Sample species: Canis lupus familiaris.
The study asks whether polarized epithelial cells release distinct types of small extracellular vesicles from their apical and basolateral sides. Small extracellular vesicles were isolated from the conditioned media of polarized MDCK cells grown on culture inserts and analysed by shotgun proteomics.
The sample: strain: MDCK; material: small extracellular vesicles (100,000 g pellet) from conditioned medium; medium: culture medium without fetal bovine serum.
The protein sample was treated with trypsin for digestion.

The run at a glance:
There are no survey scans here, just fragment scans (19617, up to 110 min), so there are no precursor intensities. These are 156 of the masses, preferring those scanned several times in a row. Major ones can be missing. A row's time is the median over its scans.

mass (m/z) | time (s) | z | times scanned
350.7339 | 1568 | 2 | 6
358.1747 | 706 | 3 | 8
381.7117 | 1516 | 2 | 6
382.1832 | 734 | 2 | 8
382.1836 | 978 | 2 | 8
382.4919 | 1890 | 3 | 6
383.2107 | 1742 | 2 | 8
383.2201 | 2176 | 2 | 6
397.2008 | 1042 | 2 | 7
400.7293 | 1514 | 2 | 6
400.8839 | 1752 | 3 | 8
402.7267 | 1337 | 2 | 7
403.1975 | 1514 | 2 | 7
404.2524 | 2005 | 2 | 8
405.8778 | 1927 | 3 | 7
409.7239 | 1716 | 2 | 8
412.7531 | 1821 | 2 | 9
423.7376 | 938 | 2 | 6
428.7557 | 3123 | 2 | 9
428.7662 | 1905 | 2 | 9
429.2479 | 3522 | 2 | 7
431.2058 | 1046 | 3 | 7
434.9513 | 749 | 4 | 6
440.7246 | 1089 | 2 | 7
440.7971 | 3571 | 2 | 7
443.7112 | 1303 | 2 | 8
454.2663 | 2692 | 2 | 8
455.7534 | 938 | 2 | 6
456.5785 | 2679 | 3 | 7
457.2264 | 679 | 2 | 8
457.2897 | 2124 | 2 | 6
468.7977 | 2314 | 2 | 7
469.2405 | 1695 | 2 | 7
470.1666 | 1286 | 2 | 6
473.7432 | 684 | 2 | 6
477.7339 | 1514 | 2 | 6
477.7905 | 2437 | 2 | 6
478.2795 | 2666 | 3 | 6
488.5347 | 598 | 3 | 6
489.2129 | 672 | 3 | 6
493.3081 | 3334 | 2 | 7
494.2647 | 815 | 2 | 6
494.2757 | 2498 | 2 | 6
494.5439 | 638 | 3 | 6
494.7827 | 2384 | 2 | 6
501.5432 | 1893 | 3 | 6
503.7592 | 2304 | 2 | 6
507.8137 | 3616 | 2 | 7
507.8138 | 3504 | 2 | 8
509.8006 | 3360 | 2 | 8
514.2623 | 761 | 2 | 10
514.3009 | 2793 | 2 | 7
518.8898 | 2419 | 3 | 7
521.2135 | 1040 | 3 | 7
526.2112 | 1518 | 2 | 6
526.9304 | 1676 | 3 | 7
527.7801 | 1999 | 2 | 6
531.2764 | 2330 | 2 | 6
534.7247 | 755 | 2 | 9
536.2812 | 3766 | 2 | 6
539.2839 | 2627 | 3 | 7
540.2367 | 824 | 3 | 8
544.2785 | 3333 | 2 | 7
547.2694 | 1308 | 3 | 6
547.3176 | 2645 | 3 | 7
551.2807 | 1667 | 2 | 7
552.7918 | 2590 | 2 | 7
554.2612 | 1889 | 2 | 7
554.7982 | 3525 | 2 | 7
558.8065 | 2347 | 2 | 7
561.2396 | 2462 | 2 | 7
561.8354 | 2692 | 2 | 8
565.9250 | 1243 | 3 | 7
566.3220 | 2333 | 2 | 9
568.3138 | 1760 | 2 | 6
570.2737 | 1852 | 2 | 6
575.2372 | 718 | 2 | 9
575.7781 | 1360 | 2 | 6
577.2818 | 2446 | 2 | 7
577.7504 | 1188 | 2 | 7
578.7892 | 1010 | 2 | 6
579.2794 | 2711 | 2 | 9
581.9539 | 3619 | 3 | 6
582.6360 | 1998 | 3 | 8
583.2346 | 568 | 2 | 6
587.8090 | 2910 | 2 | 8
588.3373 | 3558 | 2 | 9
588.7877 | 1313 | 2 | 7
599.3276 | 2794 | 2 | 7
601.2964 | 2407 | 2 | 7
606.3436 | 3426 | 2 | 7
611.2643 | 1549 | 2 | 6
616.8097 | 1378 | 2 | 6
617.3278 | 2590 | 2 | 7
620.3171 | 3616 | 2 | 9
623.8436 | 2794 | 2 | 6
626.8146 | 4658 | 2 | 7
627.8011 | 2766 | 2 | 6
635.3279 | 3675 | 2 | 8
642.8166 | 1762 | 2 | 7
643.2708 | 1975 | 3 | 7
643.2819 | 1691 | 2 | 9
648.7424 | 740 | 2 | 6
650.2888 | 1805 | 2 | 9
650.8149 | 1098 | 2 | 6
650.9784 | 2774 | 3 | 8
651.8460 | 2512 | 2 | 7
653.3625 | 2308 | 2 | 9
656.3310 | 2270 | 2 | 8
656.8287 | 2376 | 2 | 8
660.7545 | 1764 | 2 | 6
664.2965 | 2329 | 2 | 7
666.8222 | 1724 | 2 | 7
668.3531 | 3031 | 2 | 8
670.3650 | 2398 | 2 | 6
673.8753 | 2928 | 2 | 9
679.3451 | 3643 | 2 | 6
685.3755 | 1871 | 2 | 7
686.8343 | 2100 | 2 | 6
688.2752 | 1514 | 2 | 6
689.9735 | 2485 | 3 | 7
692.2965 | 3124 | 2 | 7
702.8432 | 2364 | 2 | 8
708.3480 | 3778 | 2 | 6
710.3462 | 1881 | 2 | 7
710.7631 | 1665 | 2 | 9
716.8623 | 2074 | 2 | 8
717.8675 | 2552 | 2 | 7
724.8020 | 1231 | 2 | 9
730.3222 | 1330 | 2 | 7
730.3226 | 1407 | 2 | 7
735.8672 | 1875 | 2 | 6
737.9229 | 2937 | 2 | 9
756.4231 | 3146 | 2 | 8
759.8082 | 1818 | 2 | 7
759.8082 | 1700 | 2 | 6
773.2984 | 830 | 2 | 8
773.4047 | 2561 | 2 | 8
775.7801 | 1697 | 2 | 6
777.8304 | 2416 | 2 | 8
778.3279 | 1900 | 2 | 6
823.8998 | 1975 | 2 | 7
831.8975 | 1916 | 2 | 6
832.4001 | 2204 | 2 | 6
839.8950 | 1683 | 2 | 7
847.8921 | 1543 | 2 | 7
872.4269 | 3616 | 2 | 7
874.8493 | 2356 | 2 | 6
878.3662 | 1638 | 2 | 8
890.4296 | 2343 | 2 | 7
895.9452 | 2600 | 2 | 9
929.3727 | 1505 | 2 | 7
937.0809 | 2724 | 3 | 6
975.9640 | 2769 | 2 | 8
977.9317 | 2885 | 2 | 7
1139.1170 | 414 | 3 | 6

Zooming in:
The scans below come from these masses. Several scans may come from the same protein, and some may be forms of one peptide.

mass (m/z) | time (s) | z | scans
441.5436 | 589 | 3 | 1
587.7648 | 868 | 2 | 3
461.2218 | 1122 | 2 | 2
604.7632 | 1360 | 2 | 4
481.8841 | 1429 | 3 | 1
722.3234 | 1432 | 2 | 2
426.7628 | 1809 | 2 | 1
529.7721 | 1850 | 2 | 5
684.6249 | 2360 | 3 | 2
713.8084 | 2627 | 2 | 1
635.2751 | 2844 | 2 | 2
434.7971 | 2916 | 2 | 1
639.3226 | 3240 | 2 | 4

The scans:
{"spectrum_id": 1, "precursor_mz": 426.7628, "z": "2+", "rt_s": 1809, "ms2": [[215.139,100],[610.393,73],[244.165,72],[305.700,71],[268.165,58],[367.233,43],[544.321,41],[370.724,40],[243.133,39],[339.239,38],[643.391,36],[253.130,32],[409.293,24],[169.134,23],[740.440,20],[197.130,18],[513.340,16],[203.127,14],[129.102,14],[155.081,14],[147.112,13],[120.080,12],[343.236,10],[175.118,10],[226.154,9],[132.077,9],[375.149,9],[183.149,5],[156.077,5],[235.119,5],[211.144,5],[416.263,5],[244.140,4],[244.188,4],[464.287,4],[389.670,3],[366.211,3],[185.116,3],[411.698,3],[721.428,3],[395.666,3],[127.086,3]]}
Best hit: LEPGLVPK
How sure: 98%
Protein: Coiled-coil domain-containing protein 80 (CCDC80, A0A8P0SFM7)
Peaks accounted for:
| m/z | ion |
|---|---|
| 147.112 | y1 |
| 244.165 | y2 |
| 343.236 | y3 |
| 513.340 | y5 |
| 610.393 | y6 |
| 305.700 | y6(2+) |
| 243.133 | b2 |
| 129.102 | y1-H2O |
| 226.154 | y2-H2O |
| 721.428 | y7-H2O |
| 215.139 | a2 |
| 127.086 | int(PG-CO) |
| 155.081 | int(PG) |
| 169.134 | int(VP-CO) |
| 197.130 | int(VP) |
| 268.165 | int(PGL) |
| 367.233 | int(PGLV) |
| 464.287 | int(PGLVP) |
Apparently also in the isolation window: LPVQLQR (2+, m/z 427.27): y1 175.118, b2 211.144, y3 416.263, y4 544.321, y5 643.391, y6 740.440

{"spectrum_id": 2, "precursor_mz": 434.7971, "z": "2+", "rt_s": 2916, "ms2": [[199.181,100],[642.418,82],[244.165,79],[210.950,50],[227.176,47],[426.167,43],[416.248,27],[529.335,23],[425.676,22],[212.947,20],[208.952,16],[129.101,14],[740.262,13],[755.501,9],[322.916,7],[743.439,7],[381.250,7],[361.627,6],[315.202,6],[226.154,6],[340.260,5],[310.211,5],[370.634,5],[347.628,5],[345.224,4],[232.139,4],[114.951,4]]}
Best hit: LLLITAPK
How sure: 99%
Protein: Coiled-coil domain-containing protein 80 (CCDC80, A0A8P0SFM7)
Peaks accounted for:
| m/z | ion |
|---|---|
| 244.165 | y2 |
| 315.202 | y3 |
| 416.248 | y4 |
| 529.335 | y5 |
| 642.418 | y6 |
| 755.501 | y7 |
| 227.176 | b2 |
| 340.260 | b3 |
| 129.101 | y1-H2O |
| 226.154 | y2-H2O |
| 199.181 | a2 |

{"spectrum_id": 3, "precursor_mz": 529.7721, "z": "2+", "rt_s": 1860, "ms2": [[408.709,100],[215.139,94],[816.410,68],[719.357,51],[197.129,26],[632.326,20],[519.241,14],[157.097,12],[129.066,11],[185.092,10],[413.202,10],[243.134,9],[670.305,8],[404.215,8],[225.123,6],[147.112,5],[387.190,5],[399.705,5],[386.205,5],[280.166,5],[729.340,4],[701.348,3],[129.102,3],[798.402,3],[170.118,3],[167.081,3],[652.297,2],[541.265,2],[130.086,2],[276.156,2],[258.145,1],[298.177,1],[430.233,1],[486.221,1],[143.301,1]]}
Best hit: EIPSLDQEK
How sure: 99%
Protein: Latent-transforming growth factor beta-binding protein 1 (LTBP1, A0A8P0SBA8)
Peaks accounted for:
| m/z | ion |
|---|---|
| 147.112 | y1 |
| 276.156 | y2 |
| 404.215 | y3 |
| 519.241 | y4 |
| 632.326 | y5 |
| 719.357 | y6 |
| 816.410 | y7 |
| 408.709 | y7(2+) |
| 243.134 | b2 |
| 129.102 | y1-H2O |
| 130.086 | y1-NH3 |
| 258.145 | y2-H2O |
| 386.205 | y3-H2O |
| 387.190 | y3-NH3 |
| 701.348 | y6-H2O |
| 798.402 | y7-H2O |
| 399.705 | y7-H2O(2+) |
| 225.123 | b2-H2O |
| 215.139 | a2 |
| 157.097 | int(PS-CO) |
| 167.081 | int(PS-H2O) |
| 185.092 | int(PS) |
| 280.166 | int(IPS-H2O) |
| 298.177 | int(IPS) |
| 413.202 | int(PSLD) |
| 486.221 | int(LDQE) |
| 541.265 | int(PSLDQ) |
| 670.305 | int(PSLDQE) |

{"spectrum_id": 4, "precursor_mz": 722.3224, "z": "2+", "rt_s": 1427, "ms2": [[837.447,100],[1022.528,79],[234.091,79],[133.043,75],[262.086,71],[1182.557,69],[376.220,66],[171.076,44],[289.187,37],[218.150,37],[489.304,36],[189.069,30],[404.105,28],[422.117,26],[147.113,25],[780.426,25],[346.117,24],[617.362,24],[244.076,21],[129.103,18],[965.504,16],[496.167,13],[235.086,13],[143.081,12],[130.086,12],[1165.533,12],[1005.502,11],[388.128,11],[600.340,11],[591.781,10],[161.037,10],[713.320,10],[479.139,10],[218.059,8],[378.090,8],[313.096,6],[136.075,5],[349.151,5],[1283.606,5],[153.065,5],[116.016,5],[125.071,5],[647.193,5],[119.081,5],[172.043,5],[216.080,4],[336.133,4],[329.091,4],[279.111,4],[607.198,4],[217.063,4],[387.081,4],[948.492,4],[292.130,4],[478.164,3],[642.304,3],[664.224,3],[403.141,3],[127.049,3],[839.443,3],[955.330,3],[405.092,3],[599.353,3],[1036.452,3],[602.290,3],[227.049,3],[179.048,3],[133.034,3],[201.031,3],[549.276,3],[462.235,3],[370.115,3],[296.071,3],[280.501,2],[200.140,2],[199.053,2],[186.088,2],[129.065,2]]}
Best hit: C[Carbamidomethyl]TC[Carbamidomethyl]GQGYQLSAAK
How sure: 99%
Protein: Latent-transforming growth factor beta-binding protein 1 (LTBP1, A0A8P0SBA8)
Peaks accounted for:
| m/z | ion |
|---|---|
| 147.113 | y1 |
| 218.150 | y2 |
| 289.187 | y3 |
| 376.220 | y4 |
| 489.304 | y5 |
| 617.362 | y6 |
| 780.426 | y7 |
| 837.447 | y8 |
| 965.504 | y9 |
| 1022.528 | y10 |
| 1182.557 | y11 |
| 591.781 | y11(2+) |
| 1283.606 | y12 |
| 642.304 | y12(2+) |
| 262.086 | b2 |
| 422.117 | b3 |
| 479.139 | b4 |
| 607.198 | b5 |
| 664.224 | b6 |
| 129.103 | y1-H2O |
| 130.086 | y1-NH3 |
| 200.140 | y2-H2O |
| 599.353 | y6-H2O |
| 600.340 | y6-NH3 |
| 1005.502 | y10-NH3 |
| 1165.533 | y11-NH3 |
| 244.076 | b2-H2O |
| 404.105 | b3-H2O |
| 647.193 | b6-NH3 |
| 133.043 | a1 |
| 234.091 | a2 |
| 713.320 | precursor-H2O(2+) |
| 143.081 | int(AA) |
| 186.088 | int(GQ) |
| 218.059 | int(C[Carbamidomethyl]G) |
| 292.130 | int(YQ) |
| 346.117 | int(C[Carbamidomethyl]GQ) |
| 349.151 | int(QGY) |
| 403.141 | int(C[Carbamidomethyl]GQG) |
| 462.235 | int(GYQL) |
| 136.075 | imm Y |

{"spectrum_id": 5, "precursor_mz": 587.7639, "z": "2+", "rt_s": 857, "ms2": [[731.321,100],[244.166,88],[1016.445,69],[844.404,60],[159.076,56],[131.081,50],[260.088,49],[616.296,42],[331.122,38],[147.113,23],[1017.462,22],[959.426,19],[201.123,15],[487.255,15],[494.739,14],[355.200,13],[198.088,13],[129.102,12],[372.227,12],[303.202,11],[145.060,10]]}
Best hit: ASGDLDEDQPK
How sure: 99%
Protein: Latent-transforming growth factor beta-binding protein 1 (LTBP1, A0A8P0SBA8)
Peaks accounted for:
| m/z | ion |
|---|---|
| 147.113 | y1 |
| 244.166 | y2 |
| 372.227 | y3 |
| 487.255 | y4 |
| 616.296 | y5 |
| 731.321 | y6 |
| 844.404 | y7 |
| 959.426 | y8 |
| 1016.445 | y9 |
| 159.076 | b2 |
| 331.122 | b4 |
| 129.102 | y1-H2O |
| 355.200 | y3-NH3 |
| 198.088 | b3-H2O |
| 131.081 | a2 |
| 145.060 | int(SG) |
| 260.088 | int(SGD) |

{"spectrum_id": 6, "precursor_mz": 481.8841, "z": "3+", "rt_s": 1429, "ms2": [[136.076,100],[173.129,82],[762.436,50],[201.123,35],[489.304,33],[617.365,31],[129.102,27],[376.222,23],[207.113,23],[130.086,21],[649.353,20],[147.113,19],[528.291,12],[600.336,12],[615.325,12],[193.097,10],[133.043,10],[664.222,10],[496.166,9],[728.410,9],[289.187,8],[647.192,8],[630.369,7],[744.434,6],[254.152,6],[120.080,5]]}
Same neutral mass as scan 4, at another charge and at about the same time. Recurring here: scan 4's b6, y1, y3, y4, y5 and y6.
Best hit: C[Carbamidomethyl]TC[Carbamidomethyl]GQGYQLSAAK
How sure: 99%
Protein: Latent-transforming growth factor beta-binding protein 1 (LTBP1, A0A8P0SBA8)
Peaks accounted for:
| m/z | ion |
|---|---|
| 147.113 | y1 |
| 289.187 | y3 |
| 376.222 | y4 |
| 489.304 | y5 |
| 617.365 | y6 |
| 664.222 | b6 |
| 129.102 | y1-H2O |
| 130.086 | y1-NH3 |
| 201.123 | y2-NH3 |
| 600.336 | y6-NH3 |
| 647.192 | b6-NH3 |
| 133.043 | a1 |
| 136.076 | imm Y |

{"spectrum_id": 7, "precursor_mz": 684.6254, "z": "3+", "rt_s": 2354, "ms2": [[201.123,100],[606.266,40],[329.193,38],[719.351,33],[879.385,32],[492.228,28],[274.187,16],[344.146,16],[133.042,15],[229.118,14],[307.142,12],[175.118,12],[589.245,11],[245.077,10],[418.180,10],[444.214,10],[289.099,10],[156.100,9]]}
Best hit: DIDEC[Carbamidomethyl]QQGNLC[Carbamidomethyl]INGQC[Carbamidomethyl]K
How sure: 90%
Protein: Latent-transforming growth factor beta-binding protein 1 (LTBP1, A0A8P0SBA8)
Peaks accounted for:
| m/z | ion |
|---|---|
| 307.142 | y2 |
| 492.228 | y4 |
| 606.266 | y5 |
| 719.351 | y6 |
| 879.385 | y7 |
| 229.118 | b2 |
| 344.146 | b3 |
| 418.180 | y3-NH3 |
| 589.245 | y5-NH3 |
| 201.123 | a2 |
| 245.077 | int(DE) |
| 289.099 | int(C[Carbamidomethyl]Q) |
| 133.042 | imm C(cam) |

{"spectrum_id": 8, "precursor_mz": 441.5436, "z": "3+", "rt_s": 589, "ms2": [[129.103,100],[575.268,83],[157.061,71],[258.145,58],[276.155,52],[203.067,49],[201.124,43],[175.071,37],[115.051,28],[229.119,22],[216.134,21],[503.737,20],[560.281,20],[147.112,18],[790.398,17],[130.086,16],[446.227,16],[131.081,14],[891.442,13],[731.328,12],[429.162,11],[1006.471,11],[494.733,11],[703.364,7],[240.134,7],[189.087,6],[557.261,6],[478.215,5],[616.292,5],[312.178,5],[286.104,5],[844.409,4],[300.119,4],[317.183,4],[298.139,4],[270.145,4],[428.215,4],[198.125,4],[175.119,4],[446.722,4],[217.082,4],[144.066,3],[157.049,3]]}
Best hit: SDLDTSKPSDEK picked at isotope +1
How sure: 99%
Protein: Solute carrier family 12 member 2 (SLC12A2, A0A8I3NAD4)
Peaks accounted for:
| m/z | ion |
|---|---|
| 147.112 | y1 |
| 276.155 | y2 |
| 478.215 | y4 |
| 575.268 | y5 |
| 703.364 | y6 |
| 790.398 | y7 |
| 891.442 | y8 |
| 446.227 | y8(2+) |
| 1006.471 | y9 |
| 503.737 | y9(2+) |
| 560.281 | y10(2+) |
| 203.067 | b2 |
| 844.409 | b8 |
| 129.103 | y1-H2O |
| 130.086 | y1-NH3 |
| 258.145 | y2-H2O |
| 557.261 | y5-H2O |
| 494.733 | y9-H2O(2+) |
| 298.139 | b3-H2O |
| 175.071 | a2 |
| 189.087 | int(TS) |
| 198.125 | int(SK-H2O) |
| 201.124 | int(DL-CO) |
| 216.134 | int(SK) |
| 217.082 | int(DT) |
| 229.119 | int(DL) |
| 300.119 | int(PSD) |
| 317.183 | int(TSK) |
| 428.215 | int(KPSD) |
| 429.162 | int(PSDE) |

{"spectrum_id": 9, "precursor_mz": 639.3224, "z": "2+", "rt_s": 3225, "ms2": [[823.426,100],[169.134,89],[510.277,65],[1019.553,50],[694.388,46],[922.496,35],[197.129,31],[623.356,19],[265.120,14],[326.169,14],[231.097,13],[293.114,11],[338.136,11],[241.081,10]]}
Best hit: EEPVEALTFSR
How sure: 99%
Protein: Latent-transforming growth factor beta-binding protein 1 (LTBP1, A0A8P0SBA8)
Peaks accounted for:
| m/z | ion |
|---|---|
| 510.277 | y4 |
| 623.356 | y5 |
| 694.388 | y6 |
| 823.426 | y7 |
| 922.496 | y8 |
| 1019.553 | y9 |
| 241.081 | b2-H2O |
| 338.136 | b3-H2O |
| 231.097 | a2 |
| 169.134 | int(PV-CO) |
| 197.129 | int(PV) |
| 326.169 | int(EPV) |

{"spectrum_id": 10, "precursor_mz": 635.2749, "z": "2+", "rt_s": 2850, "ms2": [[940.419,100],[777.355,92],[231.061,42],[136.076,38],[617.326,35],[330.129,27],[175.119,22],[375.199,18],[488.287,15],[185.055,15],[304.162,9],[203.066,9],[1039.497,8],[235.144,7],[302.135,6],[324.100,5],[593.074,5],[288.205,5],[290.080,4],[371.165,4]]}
Best hit: DDVYC[Carbamidomethyl]ELAER
How sure: 99%
Protein: Coiled-coil domain-containing protein 80 (CCDC80, A0A8P0SFM7)
Peaks accounted for:
| m/z | ion |
|---|---|
| 175.119 | y1 |
| 304.162 | y2 |
| 375.199 | y3 |
| 488.287 | y4 |
| 617.326 | y5 |
| 777.355 | y6 |
| 940.419 | y7 |
| 1039.497 | y8 |
| 231.061 | b2 |
| 330.129 | b3 |
| 203.066 | a2 |
| 302.135 | a3 |
| 290.080 | int(C[Carbamidomethyl]E) |
| 324.100 | int(YC[Carbamidomethyl]) |
| 136.076 | imm Y |

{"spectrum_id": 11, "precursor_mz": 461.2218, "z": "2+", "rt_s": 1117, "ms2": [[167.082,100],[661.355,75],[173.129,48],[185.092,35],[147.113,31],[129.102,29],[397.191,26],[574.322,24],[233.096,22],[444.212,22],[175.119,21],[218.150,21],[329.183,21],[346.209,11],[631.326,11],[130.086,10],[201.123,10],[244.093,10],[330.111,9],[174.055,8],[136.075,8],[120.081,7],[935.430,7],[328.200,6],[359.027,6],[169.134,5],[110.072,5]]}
Best hit: EMSIDQAK
How sure: 95%
Protein: Solute carrier family 12 member 2 (SLC12A2, A0A8I3NAD4)
Peaks accounted for:
| m/z | ion |
|---|---|
| 147.113 | y1 |
| 218.150 | y2 |
| 346.209 | y3 |
| 574.322 | y5 |
| 661.355 | y6 |
| 129.102 | y1-H2O |
| 130.086 | y1-NH3 |
| 201.123 | y2-NH3 |
| 328.200 | y3-H2O |
| 329.183 | y3-NH3 |
| 444.212 | y4-NH3 |
| 330.111 | b3-H2O |
| 233.096 | a2 |
| 244.093 | int(DQ) |

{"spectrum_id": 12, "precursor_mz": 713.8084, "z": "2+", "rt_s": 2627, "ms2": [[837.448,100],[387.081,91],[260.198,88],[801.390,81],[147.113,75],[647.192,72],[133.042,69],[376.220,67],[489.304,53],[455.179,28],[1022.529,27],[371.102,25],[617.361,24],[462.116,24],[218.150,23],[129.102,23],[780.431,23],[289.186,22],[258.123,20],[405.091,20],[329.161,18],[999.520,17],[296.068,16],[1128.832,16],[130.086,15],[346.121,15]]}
Against scan 4, the neutral mass is about 17.03 Da lighter. Shared peaks include that scan's y2, y3, y4, y5, y6, y7, y8 and y10. Moved by the same mass: scan 4's b3 to 405.091, b4 to 462.116, b6 to 647.192.
Best hit: C[Pyro-carbamidomethyl]TC[Carbamidomethyl]GQGYQLSAAK
How sure: 75%
Alternative assignments: another sequence or form (confidence 25%)
Protein: Latent-transforming growth factor beta-binding protein 1 (LTBP1, A0A8P0SBA8), if the peptide is right
Peaks accounted for:
| m/z | ion |
|---|---|
| 147.113 | y1 |
| 218.150 | y2 |
| 289.186 | y3 |
| 376.220 | y4 |
| 489.304 | y5 |
| 617.361 | y6 |
| 780.431 | y7 |
| 837.448 | y8 |
| 1022.529 | y10 |
| 405.091 | b3 |
| 462.116 | b4 |
| 647.192 | b6 |
| 129.102 | y1-H2O |
| 130.086 | y1-NH3 |
| 387.081 | b3-H2O |
| 346.121 | int(C[Carbamidomethyl]GQ) |
| 133.042 | imm C(cam) |

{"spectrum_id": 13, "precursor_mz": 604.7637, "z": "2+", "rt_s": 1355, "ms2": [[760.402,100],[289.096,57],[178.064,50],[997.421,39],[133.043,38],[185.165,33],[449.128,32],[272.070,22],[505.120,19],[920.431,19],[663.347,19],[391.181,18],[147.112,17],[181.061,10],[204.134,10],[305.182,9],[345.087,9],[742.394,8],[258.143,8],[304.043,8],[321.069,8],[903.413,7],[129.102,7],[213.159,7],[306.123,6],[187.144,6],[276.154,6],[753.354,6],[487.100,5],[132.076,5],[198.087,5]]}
Best hit: C[Carbamidomethyl]QC[Carbamidomethyl]PPNFTGK
How sure: 99%
Protein: Latent-transforming growth factor beta-binding protein 1 (LTBP1, A0A8P0SBA8)
Peaks accounted for:
| m/z | ion |
|---|---|
| 147.112 | y1 |
| 204.134 | y2 |
| 305.182 | y3 |
| 663.347 | y6 |
| 760.402 | y7 |
| 920.431 | y8 |
| 289.096 | b2 |
| 449.128 | b3 |
| 129.102 | y1-H2O |
| 742.394 | y7-H2O |
| 903.413 | y8-NH3 |
| 272.070 | b2-NH3 |
| 133.043 | a1 |

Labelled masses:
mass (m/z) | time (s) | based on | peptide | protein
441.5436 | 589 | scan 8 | SDLDTSKPSDEK picked at isotope +1 | SLC12A2
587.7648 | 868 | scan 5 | ASGDLDEDQPK | LTBP1
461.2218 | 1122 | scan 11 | EMSIDQAK | SLC12A2
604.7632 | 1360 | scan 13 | C[Carbamidomethyl]QC[Carbamidomethyl]PPNFTGK | LTBP1
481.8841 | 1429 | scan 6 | C[Carbamidomethyl]TC[Carbamidomethyl]GQGYQLSAAK | LTBP1
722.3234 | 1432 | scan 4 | C[Carbamidomethyl]TC[Carbamidomethyl]GQGYQLSAAK | LTBP1
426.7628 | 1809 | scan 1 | LEPGLVPK | CCDC80
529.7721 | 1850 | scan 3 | EIPSLDQEK | LTBP1
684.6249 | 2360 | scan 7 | DIDEC[Carbamidomethyl]QQGNLC[Carbamidomethyl]INGQC[Carbamidomethyl]K | LTBP1
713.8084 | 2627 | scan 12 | C[Pyro-carbamidomethyl]TC[Carbamidomethyl]GQGYQLSAAK (uncertain) | LTBP1, if the peptide is right
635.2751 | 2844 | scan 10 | DDVYC[Carbamidomethyl]ELAER | CCDC80
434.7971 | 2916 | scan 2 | LLLITAPK | CCDC80
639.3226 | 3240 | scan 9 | EEPVEALTFSR | LTBP1

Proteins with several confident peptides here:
- Scans 1, 2 and 10: 3 peptides of Coiled-coil domain-containing protein 80 (CCDC80, A0A8P0SFM7). These scans cover residues 205-214, 246-253 and 637-644 of its 962 residues.
- Scans 3, 4, 5, 6, 7, 9 and 13: 6 peptides of Latent-transforming growth factor beta-binding protein 1 (LTBP1, A0A8P0SBA8). These scans cover residues 408-417, 767-777, 796-804, 1068-1084, 1092-1104 and 1320-1330 of its 1708 residues. Scan 12 may belong here too.
- Scans 8 and 11: 2 peptides of Solute carrier family 12 member 2 (SLC12A2, A0A8I3NAD4). These scans cover residues 853-860 and 979-990 of its 1231 residues.